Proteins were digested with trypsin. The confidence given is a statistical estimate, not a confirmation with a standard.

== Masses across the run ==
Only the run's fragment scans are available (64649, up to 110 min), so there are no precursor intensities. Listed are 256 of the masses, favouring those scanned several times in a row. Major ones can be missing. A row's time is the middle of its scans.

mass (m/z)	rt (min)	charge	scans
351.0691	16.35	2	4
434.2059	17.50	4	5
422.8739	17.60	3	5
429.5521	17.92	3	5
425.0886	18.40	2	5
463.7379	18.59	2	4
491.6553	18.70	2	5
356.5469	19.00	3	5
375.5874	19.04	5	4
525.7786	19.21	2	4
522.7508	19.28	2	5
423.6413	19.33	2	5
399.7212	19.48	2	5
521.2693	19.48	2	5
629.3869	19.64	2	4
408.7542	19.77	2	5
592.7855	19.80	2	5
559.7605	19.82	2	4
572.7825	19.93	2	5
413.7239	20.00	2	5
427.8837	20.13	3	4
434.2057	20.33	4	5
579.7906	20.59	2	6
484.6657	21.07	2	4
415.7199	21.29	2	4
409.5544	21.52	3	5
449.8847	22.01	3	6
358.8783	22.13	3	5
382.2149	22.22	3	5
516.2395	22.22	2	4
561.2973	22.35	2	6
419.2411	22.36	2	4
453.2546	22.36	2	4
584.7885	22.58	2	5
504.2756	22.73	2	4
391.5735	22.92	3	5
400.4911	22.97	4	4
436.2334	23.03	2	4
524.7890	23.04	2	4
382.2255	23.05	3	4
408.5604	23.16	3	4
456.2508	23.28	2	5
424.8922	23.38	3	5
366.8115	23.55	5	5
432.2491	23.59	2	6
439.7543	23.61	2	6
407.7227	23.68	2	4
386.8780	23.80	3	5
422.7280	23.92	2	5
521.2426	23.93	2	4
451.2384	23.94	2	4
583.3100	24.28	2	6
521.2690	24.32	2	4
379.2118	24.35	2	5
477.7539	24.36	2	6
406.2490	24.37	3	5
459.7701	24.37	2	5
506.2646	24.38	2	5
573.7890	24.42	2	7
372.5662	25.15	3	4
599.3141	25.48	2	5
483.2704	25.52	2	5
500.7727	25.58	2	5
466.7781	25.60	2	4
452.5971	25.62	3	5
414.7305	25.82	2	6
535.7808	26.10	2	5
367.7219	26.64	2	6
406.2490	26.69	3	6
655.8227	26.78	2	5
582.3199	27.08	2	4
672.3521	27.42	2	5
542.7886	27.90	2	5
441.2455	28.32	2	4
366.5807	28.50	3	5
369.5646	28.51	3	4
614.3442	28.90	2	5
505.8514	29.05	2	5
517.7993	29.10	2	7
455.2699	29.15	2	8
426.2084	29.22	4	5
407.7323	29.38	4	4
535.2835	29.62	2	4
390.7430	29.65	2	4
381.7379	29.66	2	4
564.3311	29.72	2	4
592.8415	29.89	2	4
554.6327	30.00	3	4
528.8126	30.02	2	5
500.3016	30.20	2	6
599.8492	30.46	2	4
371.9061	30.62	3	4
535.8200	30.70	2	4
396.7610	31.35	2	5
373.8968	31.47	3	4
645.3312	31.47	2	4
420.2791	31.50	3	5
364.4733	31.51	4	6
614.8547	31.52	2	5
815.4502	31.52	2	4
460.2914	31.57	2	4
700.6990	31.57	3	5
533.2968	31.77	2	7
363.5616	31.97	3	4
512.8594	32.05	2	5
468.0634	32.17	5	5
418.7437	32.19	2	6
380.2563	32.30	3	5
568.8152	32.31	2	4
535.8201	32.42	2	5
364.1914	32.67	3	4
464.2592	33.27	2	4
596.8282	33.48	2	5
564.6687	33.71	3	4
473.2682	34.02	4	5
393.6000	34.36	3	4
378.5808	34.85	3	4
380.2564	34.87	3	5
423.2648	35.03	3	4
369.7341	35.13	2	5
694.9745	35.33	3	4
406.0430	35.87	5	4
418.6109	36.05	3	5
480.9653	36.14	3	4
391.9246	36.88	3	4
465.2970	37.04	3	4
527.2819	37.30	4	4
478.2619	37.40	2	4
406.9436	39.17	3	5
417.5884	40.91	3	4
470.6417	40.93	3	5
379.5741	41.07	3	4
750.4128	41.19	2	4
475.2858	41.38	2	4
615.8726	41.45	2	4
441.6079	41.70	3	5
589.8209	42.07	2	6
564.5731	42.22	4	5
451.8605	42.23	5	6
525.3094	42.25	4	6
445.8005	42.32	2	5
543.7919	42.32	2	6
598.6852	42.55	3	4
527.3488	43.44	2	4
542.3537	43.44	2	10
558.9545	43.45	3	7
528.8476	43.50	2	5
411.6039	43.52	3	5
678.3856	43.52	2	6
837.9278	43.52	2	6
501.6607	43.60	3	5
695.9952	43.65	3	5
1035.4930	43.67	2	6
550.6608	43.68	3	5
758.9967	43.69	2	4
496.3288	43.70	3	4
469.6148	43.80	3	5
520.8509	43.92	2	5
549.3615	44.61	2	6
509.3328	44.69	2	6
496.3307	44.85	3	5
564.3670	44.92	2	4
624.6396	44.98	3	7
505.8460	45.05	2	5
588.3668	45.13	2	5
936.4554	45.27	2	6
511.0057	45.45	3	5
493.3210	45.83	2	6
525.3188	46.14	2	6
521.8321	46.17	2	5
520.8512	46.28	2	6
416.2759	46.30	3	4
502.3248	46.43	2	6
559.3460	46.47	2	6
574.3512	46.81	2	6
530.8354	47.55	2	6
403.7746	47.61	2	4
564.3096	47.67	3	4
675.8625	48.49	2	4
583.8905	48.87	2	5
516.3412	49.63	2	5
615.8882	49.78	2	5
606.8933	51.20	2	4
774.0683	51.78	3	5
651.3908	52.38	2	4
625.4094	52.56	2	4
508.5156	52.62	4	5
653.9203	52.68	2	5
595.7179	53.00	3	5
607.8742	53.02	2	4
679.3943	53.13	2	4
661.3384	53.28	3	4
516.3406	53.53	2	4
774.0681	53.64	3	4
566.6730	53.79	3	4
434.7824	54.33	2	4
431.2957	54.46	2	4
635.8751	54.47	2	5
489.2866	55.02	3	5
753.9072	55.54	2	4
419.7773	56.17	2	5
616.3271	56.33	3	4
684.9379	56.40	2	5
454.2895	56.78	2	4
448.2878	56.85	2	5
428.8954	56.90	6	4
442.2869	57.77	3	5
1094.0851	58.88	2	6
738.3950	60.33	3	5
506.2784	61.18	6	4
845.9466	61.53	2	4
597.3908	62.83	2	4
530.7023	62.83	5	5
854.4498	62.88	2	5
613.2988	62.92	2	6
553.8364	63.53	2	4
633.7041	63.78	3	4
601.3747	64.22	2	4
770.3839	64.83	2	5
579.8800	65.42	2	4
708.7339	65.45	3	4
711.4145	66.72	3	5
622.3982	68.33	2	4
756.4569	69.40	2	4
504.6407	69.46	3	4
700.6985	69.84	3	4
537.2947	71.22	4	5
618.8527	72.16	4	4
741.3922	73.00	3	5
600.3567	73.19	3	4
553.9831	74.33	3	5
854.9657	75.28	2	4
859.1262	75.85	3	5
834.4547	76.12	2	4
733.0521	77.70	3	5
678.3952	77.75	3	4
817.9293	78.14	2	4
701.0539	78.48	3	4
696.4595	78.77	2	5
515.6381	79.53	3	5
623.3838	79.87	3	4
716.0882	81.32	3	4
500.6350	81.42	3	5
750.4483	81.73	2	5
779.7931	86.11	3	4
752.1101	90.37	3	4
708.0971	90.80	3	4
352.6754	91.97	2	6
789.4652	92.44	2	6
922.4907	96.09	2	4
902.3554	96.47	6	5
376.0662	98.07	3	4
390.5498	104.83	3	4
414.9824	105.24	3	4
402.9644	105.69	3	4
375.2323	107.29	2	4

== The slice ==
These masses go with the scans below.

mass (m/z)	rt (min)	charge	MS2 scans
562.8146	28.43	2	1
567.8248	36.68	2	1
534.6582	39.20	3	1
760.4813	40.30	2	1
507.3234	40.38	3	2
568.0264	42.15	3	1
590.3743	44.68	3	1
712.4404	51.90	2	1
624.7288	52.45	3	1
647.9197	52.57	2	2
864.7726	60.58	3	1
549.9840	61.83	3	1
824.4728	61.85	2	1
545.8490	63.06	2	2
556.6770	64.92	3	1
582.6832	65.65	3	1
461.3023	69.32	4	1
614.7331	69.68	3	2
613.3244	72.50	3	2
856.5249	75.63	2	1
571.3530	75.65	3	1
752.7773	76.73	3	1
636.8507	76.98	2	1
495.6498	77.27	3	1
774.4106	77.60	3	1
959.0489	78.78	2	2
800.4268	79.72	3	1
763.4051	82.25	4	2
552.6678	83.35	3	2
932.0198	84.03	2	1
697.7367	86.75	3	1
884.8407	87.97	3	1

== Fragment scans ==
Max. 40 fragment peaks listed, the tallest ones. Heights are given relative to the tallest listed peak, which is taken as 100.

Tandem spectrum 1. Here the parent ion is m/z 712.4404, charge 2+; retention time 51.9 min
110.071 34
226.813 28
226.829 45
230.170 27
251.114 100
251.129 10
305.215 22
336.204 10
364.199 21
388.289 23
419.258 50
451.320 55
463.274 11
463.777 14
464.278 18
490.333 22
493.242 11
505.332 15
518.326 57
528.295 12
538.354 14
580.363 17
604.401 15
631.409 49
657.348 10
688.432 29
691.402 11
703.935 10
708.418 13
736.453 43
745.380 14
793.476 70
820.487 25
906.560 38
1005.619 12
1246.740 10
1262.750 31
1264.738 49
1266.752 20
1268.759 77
Sequences that fit:
1. (tmtpro)-NVLGPTSK(tmtpro) (99%)
Matched peaks: 451.320: y1 +K(tmtpro), 538.354: y2 +S, 736.453: y4 +PT, 793.476: y5 +G, 906.560: y6 +L, 1005.619: y7 +V, 419.258: b1 +(tmtpro)-N, 518.326: b2 +V, 631.409: b3 +L, 688.432: b4 +G, 490.333: a2, 703.935: precursor-NH3 2+, 305.215: tag ion

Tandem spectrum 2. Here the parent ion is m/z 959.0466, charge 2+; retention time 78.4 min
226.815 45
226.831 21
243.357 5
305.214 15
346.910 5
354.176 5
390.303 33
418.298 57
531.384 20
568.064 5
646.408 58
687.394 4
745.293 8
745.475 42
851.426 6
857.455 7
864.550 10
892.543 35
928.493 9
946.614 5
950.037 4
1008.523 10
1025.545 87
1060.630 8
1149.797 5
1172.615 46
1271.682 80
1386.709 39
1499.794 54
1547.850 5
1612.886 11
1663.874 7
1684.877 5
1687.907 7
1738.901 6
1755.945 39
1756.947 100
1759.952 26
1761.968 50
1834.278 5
Sequences that fit:
1. (tmtpro)-IIDVFPAGQQQQIR (99%)
Matched peaks: 857.455: y7, 928.493: y8 +A, 1025.545: y9 +P, 1172.615: y10 +F, 1271.682: y11 +V, 1386.709: y12 +D, 1499.794: y13 +I, 418.298: b1 +(tmtpro)-I, 531.384: b2 +I, 646.408: b3 +D, 745.475: b4 +V, 892.543: b5 +F, 1060.630: b7 +PA, 1008.523: y9-NH3, 390.303: a1, 864.550: a5, 950.037: precursor-H2O 2+, 354.176: int. PAGQ, 305.214: tag ion

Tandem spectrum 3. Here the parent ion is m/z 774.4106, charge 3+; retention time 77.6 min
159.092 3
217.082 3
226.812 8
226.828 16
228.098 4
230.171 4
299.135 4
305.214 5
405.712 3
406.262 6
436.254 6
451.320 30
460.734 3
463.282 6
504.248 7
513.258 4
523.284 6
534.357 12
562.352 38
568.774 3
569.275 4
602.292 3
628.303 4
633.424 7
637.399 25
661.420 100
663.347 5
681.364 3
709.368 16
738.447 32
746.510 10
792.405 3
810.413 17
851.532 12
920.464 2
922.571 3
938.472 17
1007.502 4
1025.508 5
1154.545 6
Sequences that fit:
1. (tmtpro)-MSWTQSETGSAITWK(tmtpro) (99%)
Matched peaks: 451.320: y1 +K(tmtpro), 637.399: y2 +W, 738.447: y3 +T, 851.532: y4 +I, 922.571: y5 +A, 436.254: b1 +(tmtpro)-M, 523.284: b2 +S, 709.368: b3 +W, 810.413: b4 +T, 938.472: b5 +Q, 1025.508: b6 +S, 1154.545: b7 +E, 792.405: b4-H2O, 920.464: b5-H2O, 1007.502: b6-H2O, 681.364: a3, 217.082: int. SE, 159.092: immonium W, 305.214: tag ion

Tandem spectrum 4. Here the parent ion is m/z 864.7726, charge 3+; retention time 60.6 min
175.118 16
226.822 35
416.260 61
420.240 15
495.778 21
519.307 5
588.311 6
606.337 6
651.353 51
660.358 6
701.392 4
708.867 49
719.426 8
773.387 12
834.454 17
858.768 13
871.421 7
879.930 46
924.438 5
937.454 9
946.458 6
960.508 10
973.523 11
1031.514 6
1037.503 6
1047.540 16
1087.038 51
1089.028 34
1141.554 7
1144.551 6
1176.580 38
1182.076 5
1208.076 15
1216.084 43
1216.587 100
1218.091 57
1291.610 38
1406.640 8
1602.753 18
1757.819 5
Sequences that fit:
1. (tmtpro)-DVSLDRPVDDESGTTLGDLQR (99%)
Matched peaks: 175.118: y1 +R, 416.260: y3 +LQ, 588.311: y5 +GD, 701.392: y6 +L, 960.508: y9 +GTT, 1047.540: y10 +S, 1176.580: y11 +E, 1291.610: y12 +D, 1406.640: y13 +D, 1602.753: y15 +PV, 879.930: y16 2+ +R, 937.454: y17 2+ +D, 1037.503: y19 2+ +SL, 1087.038: y20 2+ +V, 420.240: b1 +(tmtpro)-D, 519.307: b2 +V, 606.337: b3 +S, 719.426: b4 +L, 834.454: b5 +D, 495.778: b6 2+ +R, 651.353: b9 2+ +PVD, 708.867: b10 2+ +D, 773.387: b11 2+ +E, 946.458: b15 2+, 1031.514: b17 2+ +LG, 1089.028: b18 2+ +D, 871.421: y16-NH3 2+, 973.523: b6-NH3, 858.768: precursor-H2O 3+

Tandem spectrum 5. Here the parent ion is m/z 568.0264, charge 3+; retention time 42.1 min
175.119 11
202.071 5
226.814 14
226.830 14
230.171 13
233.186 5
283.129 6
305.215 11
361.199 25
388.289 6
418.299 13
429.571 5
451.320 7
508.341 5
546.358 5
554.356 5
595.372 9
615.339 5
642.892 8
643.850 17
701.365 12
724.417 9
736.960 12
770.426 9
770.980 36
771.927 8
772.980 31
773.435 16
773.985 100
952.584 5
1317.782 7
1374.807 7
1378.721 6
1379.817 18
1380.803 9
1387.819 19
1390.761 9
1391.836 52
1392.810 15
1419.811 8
Sequences that fit:
1. (tmtpro)-IQK(tmtpro)ESGK(tmtpro) (90%)
Matched peaks: 451.320: y1 +K(tmtpro), 508.341: y2 +G, 595.372: y3 +S, 724.417: y4 +E, 642.892: y6 2+ +QK(tmtpro), 418.299: b1 +(tmtpro)-I, 546.358: b2 +Q, 554.356: b4 2+ +K(tmtpro)E, 305.215: tag ion

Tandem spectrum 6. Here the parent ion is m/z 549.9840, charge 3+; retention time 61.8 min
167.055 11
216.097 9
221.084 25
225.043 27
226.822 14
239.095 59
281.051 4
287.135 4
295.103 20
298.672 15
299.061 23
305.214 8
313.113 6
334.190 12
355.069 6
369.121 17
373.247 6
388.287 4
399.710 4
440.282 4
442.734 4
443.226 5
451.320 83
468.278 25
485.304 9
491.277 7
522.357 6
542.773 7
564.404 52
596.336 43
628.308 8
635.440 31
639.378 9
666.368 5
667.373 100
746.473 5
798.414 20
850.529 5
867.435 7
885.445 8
Sequences that fit:
1. (tmtpro)-YQAMSQALK(tmtpro) (99%)
Matched peaks: 451.320: y1 +K(tmtpro), 564.404: y2 +L, 635.440: y3 +A, 850.529: y5 +SQ, 468.278: b1 +(tmtpro)-Y, 596.336: b2 +Q, 667.373: b3 +A, 798.414: b4 +M, 885.445: b5 +S, 746.473: y4-NH3, 867.435: b5-H2O, 440.282: a1, 639.378: a3, 216.097: int. SQ, 287.135: int. SQA, 305.214: tag ion

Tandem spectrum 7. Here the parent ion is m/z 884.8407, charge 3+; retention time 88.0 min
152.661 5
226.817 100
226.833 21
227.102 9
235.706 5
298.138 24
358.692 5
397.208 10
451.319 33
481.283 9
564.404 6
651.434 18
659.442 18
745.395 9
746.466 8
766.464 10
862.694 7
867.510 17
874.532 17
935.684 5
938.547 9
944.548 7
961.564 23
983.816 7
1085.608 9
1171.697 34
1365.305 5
Sequences that fit:
1. (tmtpro)-QLLSQSPLPEAVFATDSLK(tmtpro) (99%)
Matched peaks: 451.319: y1 +K(tmtpro), 564.404: y2 +L, 651.434: y3 +S, 766.464: y4 +D, 867.510: y5 +T, 938.547: y6 +A, 1085.608: y7 +F, 659.442: b3 +(tmtpro)-QLL, 746.466: b4 +S, 874.532: b5 +Q, 961.564: b6 +S, 1171.697: b8 +PL, 227.102: int. PE, 298.138: int. PEA, 397.208: int. PEAV

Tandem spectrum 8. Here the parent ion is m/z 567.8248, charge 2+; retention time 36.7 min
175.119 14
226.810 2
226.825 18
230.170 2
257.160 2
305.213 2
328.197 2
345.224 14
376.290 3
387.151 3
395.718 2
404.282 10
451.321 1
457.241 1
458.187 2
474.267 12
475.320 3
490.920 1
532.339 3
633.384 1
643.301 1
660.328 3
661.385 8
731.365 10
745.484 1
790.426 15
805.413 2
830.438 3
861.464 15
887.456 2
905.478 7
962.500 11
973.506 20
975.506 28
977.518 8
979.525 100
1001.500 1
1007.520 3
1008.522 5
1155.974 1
Sequences that fit:
1. (tmtpro)-VAGEEAVR (99%)
Matched peaks: 175.119: y1 +R, 345.224: y3 +AV, 474.267: y4 +E, 660.328: y6 +GE, 731.365: y7 +A, 404.282: b1 +(tmtpro)-V, 475.320: b2 +A, 532.339: b3 +G, 661.385: b4 +E, 790.426: b5 +E, 861.464: b6 +A, 257.160: y2-NH3, 328.197: y3-NH3, 457.241: y4-NH3, 643.301: y6-NH3, 376.290: a1, 633.384: a4, 387.151: int. AGEE, 305.213: tag ion

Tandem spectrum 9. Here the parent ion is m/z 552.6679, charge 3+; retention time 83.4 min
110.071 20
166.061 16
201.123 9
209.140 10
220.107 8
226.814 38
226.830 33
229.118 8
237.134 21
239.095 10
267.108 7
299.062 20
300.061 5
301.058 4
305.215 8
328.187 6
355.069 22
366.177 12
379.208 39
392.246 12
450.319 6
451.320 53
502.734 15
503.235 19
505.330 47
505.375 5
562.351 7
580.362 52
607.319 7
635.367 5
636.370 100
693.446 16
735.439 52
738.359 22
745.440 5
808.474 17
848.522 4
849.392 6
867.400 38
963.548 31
Sequences that fit:
1. (tmtpro)-SIMVLDLEK(tmtpro) (99%)
Matched peaks: 451.320: y1 +K(tmtpro), 580.362: y2 +E, 693.446: y3 +L, 808.474: y4 +D, 392.246: b1 +(tmtpro)-S, 505.330: b2 +I, 636.370: b3 +M, 735.439: b4 +V, 848.522: b5 +L, 963.548: b6 +D, 562.351: y2-H2O, 201.123: int. LD-CO, 229.118: int. LD, 328.187: int. VLD, 305.215: tag ion

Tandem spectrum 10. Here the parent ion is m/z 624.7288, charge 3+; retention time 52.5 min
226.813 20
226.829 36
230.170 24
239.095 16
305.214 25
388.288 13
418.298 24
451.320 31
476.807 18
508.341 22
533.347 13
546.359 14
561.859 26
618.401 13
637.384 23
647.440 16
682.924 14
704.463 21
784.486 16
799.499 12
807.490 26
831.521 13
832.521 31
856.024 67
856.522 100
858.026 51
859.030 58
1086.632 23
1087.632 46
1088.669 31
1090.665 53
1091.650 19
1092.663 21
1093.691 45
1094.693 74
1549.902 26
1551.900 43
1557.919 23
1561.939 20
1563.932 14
Sequences that fit:
1. (tmtpro)-AK(tmtpro)GSIGIEGK(tmtpro) (99%)
Matched peaks: 451.320: y1 +K(tmtpro), 508.341: y2 +G, 637.384: y3 +E, 807.490: y5 +GI, 476.807: b4 2+, 533.347: b5 2+ +I, 561.859: b6 2+ +G, 618.401: b7 2+ +I, 682.924: b8 2+ +E, 305.214: tag ion
Further peaks fit a co-eluting peptide: (tmtpro)-IGAGPVK(tmtpro)/2 at m/z 625.41, with 546.359: b3, 647.440: y3, 704.463: y4, 799.499: b6, 832.521: y6

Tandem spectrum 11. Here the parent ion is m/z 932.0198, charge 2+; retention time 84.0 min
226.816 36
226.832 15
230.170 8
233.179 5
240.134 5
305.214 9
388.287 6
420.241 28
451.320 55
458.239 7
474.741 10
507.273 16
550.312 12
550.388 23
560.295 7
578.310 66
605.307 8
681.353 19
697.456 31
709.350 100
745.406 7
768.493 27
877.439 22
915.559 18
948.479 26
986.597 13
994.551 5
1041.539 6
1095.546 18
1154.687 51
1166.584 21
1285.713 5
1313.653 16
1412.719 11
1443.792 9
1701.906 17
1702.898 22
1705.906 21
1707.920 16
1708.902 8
Sequences that fit:
1. (tmtpro)-DSAMPAAFAFVK(tmtpro) (99%)
Matched peaks: 451.320: y1 +K(tmtpro), 550.388: y2 +V, 697.456: y3 +F, 768.493: y4 +A, 915.559: y5 +F, 986.597: y6 +A, 1154.687: y8 +PA, 1443.792: y11 +SAM, 420.241: b1 +(tmtpro)-D, 507.273: b2 +S, 578.310: b3 +A, 709.350: b4 +M, 877.439: b6 +PA, 948.479: b7 +A, 1095.546: b8 +F, 1166.584: b9 +A, 1313.653: b10 +F, 1412.719: b11 +V, 560.295: b3-H2O, 550.312: a3, 681.353: a4, 240.134: int. PAA, 458.239: int. PAAFA, 605.307: int. PAAFAF, 305.214: tag ion

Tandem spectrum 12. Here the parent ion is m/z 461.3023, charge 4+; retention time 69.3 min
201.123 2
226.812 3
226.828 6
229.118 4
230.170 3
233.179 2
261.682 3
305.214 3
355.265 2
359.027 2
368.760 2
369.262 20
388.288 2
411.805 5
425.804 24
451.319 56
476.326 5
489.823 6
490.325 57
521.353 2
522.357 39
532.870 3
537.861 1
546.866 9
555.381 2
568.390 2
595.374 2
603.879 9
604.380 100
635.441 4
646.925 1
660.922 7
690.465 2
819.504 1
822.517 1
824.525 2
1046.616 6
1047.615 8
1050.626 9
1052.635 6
Sequences that fit:
1. (tmtpro)-K(tmtpro)IELDLAK(tmtpro) (99%)
Matched peaks: 451.319: y1 +K(tmtpro), 522.357: y2 +A, 261.682: y2 2+, 635.441: y3 +L, 369.262: b1 2+ +(tmtpro)-K(tmtpro), 425.804: b2 2+ +I, 490.325: b3 2+ +E, 546.866: b4 2+ +L, 604.380: b5 2+ +D, 660.922: b6 2+ +L, 537.861: b4-H2O 2+, 595.374: b5-H2O 2+, 201.123: int. LD-CO, 229.118: int. LD, 305.214: tag ion

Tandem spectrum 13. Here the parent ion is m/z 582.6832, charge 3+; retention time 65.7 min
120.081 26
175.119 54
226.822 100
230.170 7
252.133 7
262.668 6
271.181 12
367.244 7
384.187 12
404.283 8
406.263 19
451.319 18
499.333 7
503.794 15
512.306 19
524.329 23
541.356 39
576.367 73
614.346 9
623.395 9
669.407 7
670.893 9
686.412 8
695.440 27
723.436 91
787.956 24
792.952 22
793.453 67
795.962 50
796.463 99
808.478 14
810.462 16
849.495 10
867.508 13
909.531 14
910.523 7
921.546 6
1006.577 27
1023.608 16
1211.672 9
Sequences that fit:
1. (tmtpro)-TIGFPTANVPLRR (99%)
Matched peaks: 175.119: y1 +R, 541.356: y4 +PLR, 271.181: y4 2+, 1023.608: y9, 512.306: y9 2+, 614.346: y11 2+ +GF, 670.893: y12 2+ +I, 406.263: b1 +(tmtpro)-T, 576.367: b3 +IG, 723.436: b4 +F, 524.329: y4-NH3, 262.668: y4-NH3 2+, 623.395: y5-NH3, 808.478: y7-NH3, 909.531: y8-NH3, 1006.577: y9-NH3, 503.794: y9-NH3 2+, 695.440: a4, 367.244: int. PLR, 384.187: int. PTAN, 120.081: immonium F

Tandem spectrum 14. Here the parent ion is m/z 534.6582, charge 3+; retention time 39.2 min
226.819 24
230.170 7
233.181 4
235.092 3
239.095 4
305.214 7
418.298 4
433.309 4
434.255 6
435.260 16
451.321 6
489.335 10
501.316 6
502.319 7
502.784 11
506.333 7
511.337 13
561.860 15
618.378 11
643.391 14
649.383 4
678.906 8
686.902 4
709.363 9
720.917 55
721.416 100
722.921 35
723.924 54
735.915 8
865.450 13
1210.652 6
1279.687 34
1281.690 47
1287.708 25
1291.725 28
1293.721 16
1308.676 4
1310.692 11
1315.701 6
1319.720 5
Sequences that fit:
1. (tmtpro)-K(tmtpro)GVGATYAAR (90%)
Matched peaks: 709.363: y7, 865.450: y9 +GV, 511.337: b5 2+, 561.860: b6 2+ +T, 643.391: b7 2+ +Y, 678.906: b8 2+ +A, 305.214: tag ion

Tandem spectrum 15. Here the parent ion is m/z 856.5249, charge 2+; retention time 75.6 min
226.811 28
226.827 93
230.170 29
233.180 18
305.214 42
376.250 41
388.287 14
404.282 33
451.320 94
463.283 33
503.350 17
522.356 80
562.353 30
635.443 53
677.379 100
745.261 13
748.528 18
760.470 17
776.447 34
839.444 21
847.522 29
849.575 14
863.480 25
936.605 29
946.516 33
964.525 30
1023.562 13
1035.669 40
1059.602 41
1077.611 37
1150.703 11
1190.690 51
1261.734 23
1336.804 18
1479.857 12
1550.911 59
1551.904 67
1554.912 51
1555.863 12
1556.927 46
Sequences that fit:
1. (tmtpro)-ASVDVSTILAK(tmtpro) (99%)
Matched peaks: 451.320: y1 +K(tmtpro), 522.356: y2 +A, 635.443: y3 +L, 748.528: y4 +I, 849.575: y5 +T, 936.605: y6 +S, 1035.669: y7 +V, 1150.703: y8 +D, 1336.804: y10 +SV, 376.250: b1 +(tmtpro)-A, 463.283: b2 +S, 562.353: b3 +V, 677.379: b4 +D, 776.447: b5 +V, 863.480: b6 +S, 964.525: b7 +T, 1077.611: b8 +I, 1190.690: b9 +L, 1261.734: b10 +A, 946.516: b7-H2O, 1059.602: b8-H2O, 847.522: precursor-H2O 2+, 305.214: tag ion

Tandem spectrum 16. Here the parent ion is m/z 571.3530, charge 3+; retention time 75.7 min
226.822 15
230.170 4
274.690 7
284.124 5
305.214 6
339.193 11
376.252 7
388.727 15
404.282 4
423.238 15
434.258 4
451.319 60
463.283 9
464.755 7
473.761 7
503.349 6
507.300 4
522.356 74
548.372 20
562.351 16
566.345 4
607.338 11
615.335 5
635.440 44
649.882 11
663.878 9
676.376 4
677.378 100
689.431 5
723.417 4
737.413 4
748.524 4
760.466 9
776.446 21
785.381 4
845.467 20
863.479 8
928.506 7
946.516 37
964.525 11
The same neutral mass as scan 15, at another charge and at about the same time. The peaks in common include that scan's b4, b5, b6, b7, y1, y2, y3 and y4.
Sequences that fit:
1. (tmtpro)-ASVDVSTILAK(tmtpro) (99%)
Matched peaks: 451.319: y1 +K(tmtpro), 522.356: y2 +A, 635.440: y3 +L, 748.524: y4 +I, 376.252: b1 +(tmtpro)-A, 463.283: b2 +S, 562.351: b3 +V, 677.378: b4 +D, 776.446: b5 +V, 863.479: b6 +S, 964.525: b7 +T, 845.467: b6-H2O, 946.516: b7-H2O, 305.214: tag ion

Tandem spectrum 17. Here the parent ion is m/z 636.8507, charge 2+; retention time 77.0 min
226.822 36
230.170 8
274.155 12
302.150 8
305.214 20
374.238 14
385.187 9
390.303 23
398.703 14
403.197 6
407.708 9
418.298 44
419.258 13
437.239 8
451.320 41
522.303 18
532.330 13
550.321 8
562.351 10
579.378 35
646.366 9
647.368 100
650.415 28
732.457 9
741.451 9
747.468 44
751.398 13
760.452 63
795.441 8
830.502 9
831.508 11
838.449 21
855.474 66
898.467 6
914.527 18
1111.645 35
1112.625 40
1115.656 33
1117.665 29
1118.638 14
Sequences that fit:
1. (tmtpro)-SIMDFVTR (40%)
2. anything else (60%)
Matched peaks: 522.303: y4, 751.398: b4, 898.467: b5 +F, 305.214: tag ion
Further peaks fit a co-eluting peptide: (tmtpro)-NLDLPGFTPAQK(tmtpro)/3 at m/z 637.04, with 451.320: y1, 579.378: y2, 647.368: b3, 650.415: y3, 747.468: y4, 760.452: b4, 914.527: b6

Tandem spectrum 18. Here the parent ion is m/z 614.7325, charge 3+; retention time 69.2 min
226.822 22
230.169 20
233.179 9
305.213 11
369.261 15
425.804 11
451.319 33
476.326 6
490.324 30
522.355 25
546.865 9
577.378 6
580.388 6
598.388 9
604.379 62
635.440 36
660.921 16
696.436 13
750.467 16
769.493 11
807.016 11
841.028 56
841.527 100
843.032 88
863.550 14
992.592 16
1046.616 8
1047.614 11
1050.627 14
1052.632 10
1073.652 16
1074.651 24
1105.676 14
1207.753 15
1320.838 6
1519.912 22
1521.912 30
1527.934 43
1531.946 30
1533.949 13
The same neutral mass as scan 12, in a different charge state and at about the same time. Recurring here: scan 12's b2 2+, b3 2+, b4 2+, b5 2+, b6 2+, y1, y2 and y3.
Sequences that fit:
1. (tmtpro)-K(tmtpro)IELDLAK(tmtpro) (99%)
Matched peaks: 451.319: y1 +K(tmtpro), 522.355: y2 +A, 635.440: y3 +L, 750.467: y4 +D, 863.550: y5 +L, 992.592: y6 +E, 1105.676: y7 +I, 369.261: b1 2+ +(tmtpro)-K(tmtpro), 425.804: b2 2+ +I, 490.324: b3 2+ +E, 546.865: b4 2+ +L, 1207.753: b5 +D, 604.379: b5 2+, 1320.838: b6 +L, 660.921: b6 2+, 696.436: b7 2+ +A, 305.213: tag ion

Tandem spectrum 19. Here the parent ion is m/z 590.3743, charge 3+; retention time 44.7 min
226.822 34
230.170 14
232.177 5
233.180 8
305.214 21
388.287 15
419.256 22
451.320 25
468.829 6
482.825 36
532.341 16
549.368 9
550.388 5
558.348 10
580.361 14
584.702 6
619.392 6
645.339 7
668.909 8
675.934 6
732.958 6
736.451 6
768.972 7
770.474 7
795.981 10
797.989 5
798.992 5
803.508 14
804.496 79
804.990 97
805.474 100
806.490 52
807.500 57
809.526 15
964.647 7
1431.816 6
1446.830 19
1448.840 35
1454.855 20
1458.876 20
Sequences that fit:
1. (tmtpro)-NLK(tmtpro)PQEK(tmtpro) (99%)
Matched peaks: 451.320: y1 +K(tmtpro), 580.361: y2 +E, 805.474: y4 +PQ, 619.392: y5 2+ +K(tmtpro), 675.934: y6 2+ +L, 419.256: b1 +(tmtpro)-N, 532.341: b2 +L, 964.647: b3 +K(tmtpro), 482.825: b3 2+, 584.702: precursor-NH3 3+, 305.214: tag ion

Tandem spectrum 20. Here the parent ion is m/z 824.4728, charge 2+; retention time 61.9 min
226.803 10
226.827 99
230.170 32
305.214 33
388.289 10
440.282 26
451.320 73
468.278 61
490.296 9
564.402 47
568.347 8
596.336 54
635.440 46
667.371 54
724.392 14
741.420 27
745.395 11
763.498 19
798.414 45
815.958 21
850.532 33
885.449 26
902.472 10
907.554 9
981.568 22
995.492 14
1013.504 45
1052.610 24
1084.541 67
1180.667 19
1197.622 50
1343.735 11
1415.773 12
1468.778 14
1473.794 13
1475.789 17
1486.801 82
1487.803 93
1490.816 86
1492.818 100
Same neutral mass as scan 6, at another charge and at about the same time. Shared peaks include that scan's b2, b3, b4, b5, y1, y2, y3 and y5.
Sequences that fit:
1. (tmtpro)-YQAMSQALK(tmtpro) (99%)
Matched peaks: 451.320: y1 +K(tmtpro), 564.402: y2 +L, 635.440: y3 +A, 763.498: y4 +Q, 850.532: y5 +S, 981.568: y6 +M, 1052.610: y7 +A, 1180.667: y8 +Q, 468.278: b1 +(tmtpro)-Y, 596.336: b2 +Q, 667.371: b3 +A, 798.414: b4 +M, 885.449: b5 +S, 1013.504: b6 +Q, 1084.541: b7 +A, 1197.622: b8 +L, 995.492: b6-H2O, 440.282: a1, 568.347: a2, 815.958: precursor-NH3 2+, 305.214: tag ion

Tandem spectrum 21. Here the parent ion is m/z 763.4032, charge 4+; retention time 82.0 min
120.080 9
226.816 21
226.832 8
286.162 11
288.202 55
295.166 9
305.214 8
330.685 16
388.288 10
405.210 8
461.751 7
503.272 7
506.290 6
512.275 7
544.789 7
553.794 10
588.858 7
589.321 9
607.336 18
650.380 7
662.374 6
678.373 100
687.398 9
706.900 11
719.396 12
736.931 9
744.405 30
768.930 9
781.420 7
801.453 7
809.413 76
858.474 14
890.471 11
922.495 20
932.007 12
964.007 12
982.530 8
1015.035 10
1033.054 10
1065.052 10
Sequences that fit:
1. (tmtpro)-NSTAMLTTFNEVNM(ox)K(tmtpro)PIMDLR (99%)
Matched peaks: 288.202: y2 +LR, 744.405: y6, 588.858: y7 2+ +K(tmtpro), 662.374: y8 2+ +M(ox), 719.396: y9 2+ +N, 768.930: y10 2+ +V, 890.471: y12 2+ +NE, 964.007: y13 2+ +F, 1065.052: y15 2+ +TT, 506.290: b2 +(tmtpro)-NS, 607.336: b3 +T, 678.373: b4 +A, 809.413: b5 +M, 922.495: b6 +L, 687.398: y9-CH4SO 2+, 736.931: y10-CH4SO 2+, 858.474: y12-CH4SO 2+, 932.007: y13-CH4SO 2+, 1033.054: y15-CH4SO 2+, 589.321: b3-H2O, 650.380: a4, 781.420: a5, 120.080: immonium F, 305.214: tag ion

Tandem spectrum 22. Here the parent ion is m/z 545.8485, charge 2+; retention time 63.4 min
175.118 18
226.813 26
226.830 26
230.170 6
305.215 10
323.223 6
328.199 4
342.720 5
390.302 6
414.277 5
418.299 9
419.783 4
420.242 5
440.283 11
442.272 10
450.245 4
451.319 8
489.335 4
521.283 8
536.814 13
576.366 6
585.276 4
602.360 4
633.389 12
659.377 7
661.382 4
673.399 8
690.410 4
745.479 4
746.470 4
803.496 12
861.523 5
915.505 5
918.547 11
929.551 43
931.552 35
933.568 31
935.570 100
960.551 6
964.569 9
Sequences that fit:
1. (tmtpro)-LASGLGLR (99%)
Matched peaks: 175.118: y1 +R, 602.360: y6, 673.399: y7 +A, 418.299: b1 +(tmtpro)-L, 489.335: b2 +A, 576.366: b3 +S, 633.389: b4 +G, 746.470: b5 +L, 803.496: b6 +G, 328.199: y3-NH3, 390.302: a1, 305.215: tag ion

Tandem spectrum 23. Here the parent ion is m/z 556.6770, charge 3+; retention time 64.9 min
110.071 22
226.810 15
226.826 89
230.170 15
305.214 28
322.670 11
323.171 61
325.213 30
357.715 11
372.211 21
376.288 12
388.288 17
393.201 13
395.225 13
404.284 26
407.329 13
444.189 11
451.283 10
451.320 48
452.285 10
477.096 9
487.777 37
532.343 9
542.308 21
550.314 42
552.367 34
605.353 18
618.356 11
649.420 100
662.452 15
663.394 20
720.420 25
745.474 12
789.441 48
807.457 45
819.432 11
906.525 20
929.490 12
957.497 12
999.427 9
Sequences that fit:
1. (tmtpro)-GSTIGSVIPTK(tmtpro) (99%)
Matched peaks: 451.320: y1 +K(tmtpro), 552.367: y2 +T, 649.420: y3 +P, 325.213: y3 2+, 550.314: b3 +(tmtpro)-GST, 663.394: b4 +I, 720.420: b5 +G, 807.457: b6 +S, 906.525: b7 +V, 745.474: y4-NH3, 789.441: b6-H2O, 305.214: tag ion

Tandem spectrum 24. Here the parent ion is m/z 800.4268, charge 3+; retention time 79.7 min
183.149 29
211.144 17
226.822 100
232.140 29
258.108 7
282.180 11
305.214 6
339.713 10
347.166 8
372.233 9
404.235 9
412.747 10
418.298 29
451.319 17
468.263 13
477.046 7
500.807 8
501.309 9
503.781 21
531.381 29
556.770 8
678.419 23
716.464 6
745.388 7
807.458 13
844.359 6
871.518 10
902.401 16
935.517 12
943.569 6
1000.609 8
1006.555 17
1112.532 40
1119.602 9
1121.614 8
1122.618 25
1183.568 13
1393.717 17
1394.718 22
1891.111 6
Sequences that fit:
1. (tmtpro)-ILM(ox)EQAPIAPIYQYTN(deam)GR (98%)
Matched peaks: 232.140: y2 +GR, 347.166: y3 +N(deam), 902.401: y7, 1112.532: y9 +PI, 556.770: y9 2+, 1183.568: y10 +A, 1393.717: y12 +PI, 418.298: b1 +(tmtpro)-I, 531.381: b2 +L, 678.419: b3 +M(ox), 807.458: b4 +E, 935.517: b5 +Q, 1006.555: b6 +A, 871.518: b5-CH4SO, 282.180: int. API, 305.214: tag ion, 1394.718: y12 isotope

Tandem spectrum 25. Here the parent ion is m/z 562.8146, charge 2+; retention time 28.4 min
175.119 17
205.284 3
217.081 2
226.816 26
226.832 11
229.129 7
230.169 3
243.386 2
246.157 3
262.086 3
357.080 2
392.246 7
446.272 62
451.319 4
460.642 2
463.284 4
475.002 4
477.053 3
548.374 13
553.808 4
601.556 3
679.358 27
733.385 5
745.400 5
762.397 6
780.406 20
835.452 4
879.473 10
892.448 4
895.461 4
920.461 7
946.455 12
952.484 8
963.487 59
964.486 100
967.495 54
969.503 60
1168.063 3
Sequences that fit:
1. (tmtpro)-SATDTVAR (99%)
Matched peaks: 175.119: y1 +R, 246.157: y2 +A, 446.272: y4 +TV, 733.385: y7 +ATD, 392.246: b1 +(tmtpro)-S, 463.284: b2 +A, 679.358: b4 +TD, 780.406: b5 +T, 879.473: b6 +V, 229.129: y2-NH3, 762.397: b5-H2O, 553.808: precursor-H2O 2+

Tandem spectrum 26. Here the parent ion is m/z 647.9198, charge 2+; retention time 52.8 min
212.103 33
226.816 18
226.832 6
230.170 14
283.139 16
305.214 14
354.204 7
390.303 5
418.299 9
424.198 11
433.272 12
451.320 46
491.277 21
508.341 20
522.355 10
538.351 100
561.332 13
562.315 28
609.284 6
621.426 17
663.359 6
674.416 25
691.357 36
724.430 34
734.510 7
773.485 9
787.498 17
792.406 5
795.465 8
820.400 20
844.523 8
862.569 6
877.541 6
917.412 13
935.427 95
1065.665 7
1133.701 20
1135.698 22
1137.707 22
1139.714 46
Sequences that fit:
1. (tmtpro)-IAGQVAK(tmtpro) (25%)
2. (tmtpro)-INAAVAK(tmtpro) (10%)
3. (tmtpro)-QIAGVAK(tmtpro) (10%)
4. anything else (55%)
More than one peptide fits the precursor and some of the fragments.
Matched peaks, assuming the first: 451.320: y1 +K(tmtpro), 522.355: y2 +A, 621.426: y3 +V, 877.541: y6 +AGQ, 418.299: b1 +(tmtpro)-I, 674.416: b4 +AGQ, 773.485: b5 +V, 844.523: b6 +A, 390.303: a1, 305.214: tag ion
Further peaks fit a co-eluting peptide: (tmtpro)-GEAEEDPNAWSK(tmtpro)/3 at m/z 647.67, with 491.277: b2, 538.351: y2, 562.315: b3, 691.357: b4, 724.430: y3, 795.465: y4, 820.400: b5, 935.427: b6

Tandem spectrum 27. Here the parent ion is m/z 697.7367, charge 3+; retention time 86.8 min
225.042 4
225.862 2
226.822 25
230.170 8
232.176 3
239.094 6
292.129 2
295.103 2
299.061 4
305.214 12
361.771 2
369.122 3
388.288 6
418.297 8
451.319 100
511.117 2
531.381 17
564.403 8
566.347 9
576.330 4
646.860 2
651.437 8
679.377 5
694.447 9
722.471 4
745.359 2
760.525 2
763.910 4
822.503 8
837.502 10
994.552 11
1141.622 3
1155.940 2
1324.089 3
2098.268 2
Sequences that fit:
1. (tmtpro)-LLYQN(deam)GFLDASLK(tmtpro) (90%)
Matched peaks: 451.319: y1 +K(tmtpro), 564.403: y2 +L, 651.437: y3 +S, 722.471: y4 +A, 837.502: y5 +D, 418.297: b1 +(tmtpro)-L, 531.381: b2 +L, 694.447: b3 +Y, 822.503: b4 +Q, 994.552: b6 +N(deam)G, 1141.622: b7 +F, 292.129: int. YQ, 305.214: tag ion

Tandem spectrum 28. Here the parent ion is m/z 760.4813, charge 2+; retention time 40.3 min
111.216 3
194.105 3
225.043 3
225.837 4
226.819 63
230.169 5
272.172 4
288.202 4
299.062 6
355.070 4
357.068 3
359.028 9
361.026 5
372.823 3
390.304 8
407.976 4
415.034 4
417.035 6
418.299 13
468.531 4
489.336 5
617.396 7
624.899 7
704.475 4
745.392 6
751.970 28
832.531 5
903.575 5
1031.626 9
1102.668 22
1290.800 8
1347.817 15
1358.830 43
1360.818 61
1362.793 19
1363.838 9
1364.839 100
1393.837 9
Sequences that fit:
1. (tmtpro)-LAQAQK(tmtpro)PR (99%)
Matched peaks: 272.172: y2 +PR, 704.475: y3 +K(tmtpro), 832.531: y4 +Q, 903.575: y5 +A, 1031.626: y6 +Q, 1102.668: y7 +A, 418.299: b1 +(tmtpro)-L, 489.336: b2 +A, 617.396: b3 +Q, 624.899: b6 2+ +AQK(tmtpro), 390.304: a1, 751.970: precursor-NH3 2+

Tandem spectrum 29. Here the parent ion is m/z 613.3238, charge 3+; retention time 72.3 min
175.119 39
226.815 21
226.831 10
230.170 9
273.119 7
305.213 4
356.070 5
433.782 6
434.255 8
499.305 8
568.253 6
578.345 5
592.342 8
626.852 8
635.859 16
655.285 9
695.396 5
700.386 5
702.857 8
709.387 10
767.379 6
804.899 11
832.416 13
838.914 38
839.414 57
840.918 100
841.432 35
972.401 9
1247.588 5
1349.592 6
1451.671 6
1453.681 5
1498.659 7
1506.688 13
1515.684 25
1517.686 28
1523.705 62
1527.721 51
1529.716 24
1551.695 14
Sequences that fit:
1. (tmtpro)-EK(tmtpro)MWSFMDR (99%)
Matched peaks: 175.119: y1 +R, 568.253: y4 +FMD, 655.285: y5 +S, 972.401: y7 +MW, 702.857: y8 2+ +K(tmtpro), 434.255: b1 +(tmtpro)-E, 433.782: b2 2+ +K(tmtpro), 499.305: b3 2+ +M, 592.342: b4 2+ +W, 635.859: b5 2+ +S, 709.387: b6 2+ +F, 273.119: y2-NH3, 626.852: b5-H2O 2+, 700.386: b6-H2O 2+, 305.213: tag ion

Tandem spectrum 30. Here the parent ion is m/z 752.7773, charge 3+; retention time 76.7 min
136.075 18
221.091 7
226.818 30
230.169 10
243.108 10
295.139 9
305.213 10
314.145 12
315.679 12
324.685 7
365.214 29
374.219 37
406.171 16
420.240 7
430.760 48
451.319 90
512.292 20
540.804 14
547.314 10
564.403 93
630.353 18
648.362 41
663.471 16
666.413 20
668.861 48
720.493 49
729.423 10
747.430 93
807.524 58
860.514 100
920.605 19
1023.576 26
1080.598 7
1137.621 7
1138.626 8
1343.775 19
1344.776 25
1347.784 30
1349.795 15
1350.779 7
Sequences that fit:
1. (tmtpro)-GGQTVLYGGQALSGVIK(tmtpro) (99%)
Matched peaks: 451.319: y1 +K(tmtpro), 564.403: y2 +I, 663.471: y3 +V, 720.493: y4 +G, 807.524: y5 +S, 920.605: y6 +L, 547.314: b3 +(tmtpro)-GGQ, 648.362: b4 +T, 747.430: b5 +V, 860.514: b6 +L, 1023.576: b7 +Y, 1080.598: b8 +G, 1137.621: b9 +G, 630.353: b4-H2O, 729.423: b5-H2O, 221.091: int. YG, 243.108: int. GGQ, 314.145: int. GGQA, 406.171: int. YGGQ, 136.075: immonium Y, 305.213: tag ion, 1138.626: b9 isotope

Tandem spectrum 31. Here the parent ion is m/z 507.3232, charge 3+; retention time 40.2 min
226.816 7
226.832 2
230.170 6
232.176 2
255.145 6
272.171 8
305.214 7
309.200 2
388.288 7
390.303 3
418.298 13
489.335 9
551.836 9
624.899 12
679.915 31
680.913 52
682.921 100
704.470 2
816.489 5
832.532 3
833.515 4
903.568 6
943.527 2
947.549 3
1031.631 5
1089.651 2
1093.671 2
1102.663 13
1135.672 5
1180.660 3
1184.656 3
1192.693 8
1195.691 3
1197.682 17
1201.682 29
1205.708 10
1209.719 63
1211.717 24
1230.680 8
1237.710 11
The same neutral mass as scan 28, at another charge and at about the same time. The peaks in common include that scan's b2, b6 2+, y2, y3, y4, y5, y6 and y7.
Sequences that fit:
1. (tmtpro)-LAQAQK(tmtpro)PR (99%)
Matched peaks: 272.171: y2 +PR, 704.470: y3 +K(tmtpro), 832.532: y4 +Q, 903.568: y5 +A, 1031.631: y6 +Q, 1102.663: y7 +A, 551.836: y7 2+, 418.298: b1 +(tmtpro)-L, 489.335: b2 +A, 816.489: b5 +QAQ, 624.899: b6 2+ +K(tmtpro), 255.145: y2-NH3, 390.303: a1, 305.214: tag ion

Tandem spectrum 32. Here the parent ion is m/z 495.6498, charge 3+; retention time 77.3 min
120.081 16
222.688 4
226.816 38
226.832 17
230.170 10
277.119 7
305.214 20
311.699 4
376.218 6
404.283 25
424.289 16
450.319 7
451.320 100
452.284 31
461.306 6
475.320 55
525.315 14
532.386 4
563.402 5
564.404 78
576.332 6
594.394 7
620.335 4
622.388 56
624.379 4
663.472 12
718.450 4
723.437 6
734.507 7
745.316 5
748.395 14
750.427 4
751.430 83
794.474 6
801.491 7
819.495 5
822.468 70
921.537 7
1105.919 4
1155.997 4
Sequences that fit:
1. (tmtpro)-VAFQ(deam)AVIK(tmtpro) (99%)
Matched peaks: 451.320: y1 +K(tmtpro), 564.404: y2 +I, 663.472: y3 +V, 734.507: y4 +A, 404.283: b1 +(tmtpro)-V, 475.320: b2 +A, 622.388: b3 +F, 751.430: b4 +Q(deam), 822.468: b5 +A, 921.537: b6 +V, 594.394: a3, 723.437: a4, 794.474: a5, 277.119: int. FQ(deam), 120.081: immonium F, 305.214: tag ion

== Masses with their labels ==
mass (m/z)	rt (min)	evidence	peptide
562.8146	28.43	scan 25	(tmtpro)-SATDTVAR
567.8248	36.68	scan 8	(tmtpro)-VAGEEAVR
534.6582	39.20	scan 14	(tmtpro)-K(tmtpro)GVGATYAAR
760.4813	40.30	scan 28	(tmtpro)-LAQAQK(tmtpro)PR
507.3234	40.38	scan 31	(tmtpro)-LAQAQK(tmtpro)PR
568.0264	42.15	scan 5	(tmtpro)-IQK(tmtpro)ESGK(tmtpro)
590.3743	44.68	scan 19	(tmtpro)-NLK(tmtpro)PQEK(tmtpro)
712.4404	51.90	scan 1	(tmtpro)-NVLGPTSK(tmtpro)
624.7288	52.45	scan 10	(tmtpro)-AK(tmtpro)GSIGIEGK(tmtpro)
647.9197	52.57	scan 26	(tmtpro)-IAGQVAK(tmtpro) (only a guess)
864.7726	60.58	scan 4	(tmtpro)-DVSLDRPVDDESGTTLGDLQR
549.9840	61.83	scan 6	(tmtpro)-YQAMSQALK(tmtpro)
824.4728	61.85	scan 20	(tmtpro)-YQAMSQALK(tmtpro)
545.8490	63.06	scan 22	(tmtpro)-LASGLGLR
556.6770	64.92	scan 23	(tmtpro)-GSTIGSVIPTK(tmtpro)
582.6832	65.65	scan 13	(tmtpro)-TIGFPTANVPLRR
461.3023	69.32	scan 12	(tmtpro)-K(tmtpro)IELDLAK(tmtpro)
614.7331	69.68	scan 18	(tmtpro)-K(tmtpro)IELDLAK(tmtpro)
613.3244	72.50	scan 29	(tmtpro)-EK(tmtpro)MWSFMDR
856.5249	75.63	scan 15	(tmtpro)-ASVDVSTILAK(tmtpro)
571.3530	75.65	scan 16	(tmtpro)-ASVDVSTILAK(tmtpro)
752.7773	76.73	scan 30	(tmtpro)-GGQTVLYGGQALSGVIK(tmtpro)
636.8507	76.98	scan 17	(tmtpro)-SIMDFVTR (only a guess)
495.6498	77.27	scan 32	(tmtpro)-VAFQ(deam)AVIK(tmtpro)
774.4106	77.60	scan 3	(tmtpro)-MSWTQSETGSAITWK(tmtpro)
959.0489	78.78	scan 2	(tmtpro)-IIDVFPAGQQQQIR
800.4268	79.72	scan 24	(tmtpro)-ILM(ox)EQAPIAPIYQYTN(deam)GR
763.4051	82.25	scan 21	(tmtpro)-NSTAMLTTFNEVNM(ox)K(tmtpro)PIMDLR
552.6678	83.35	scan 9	(tmtpro)-SIMVLDLEK(tmtpro)
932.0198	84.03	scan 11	(tmtpro)-DSAMPAAFAFVK(tmtpro)
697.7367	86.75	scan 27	(tmtpro)-LLYQN(deam)GFLDASLK(tmtpro)
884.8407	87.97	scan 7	(tmtpro)-QLLSQSPLPEAVFATDSLK(tmtpro)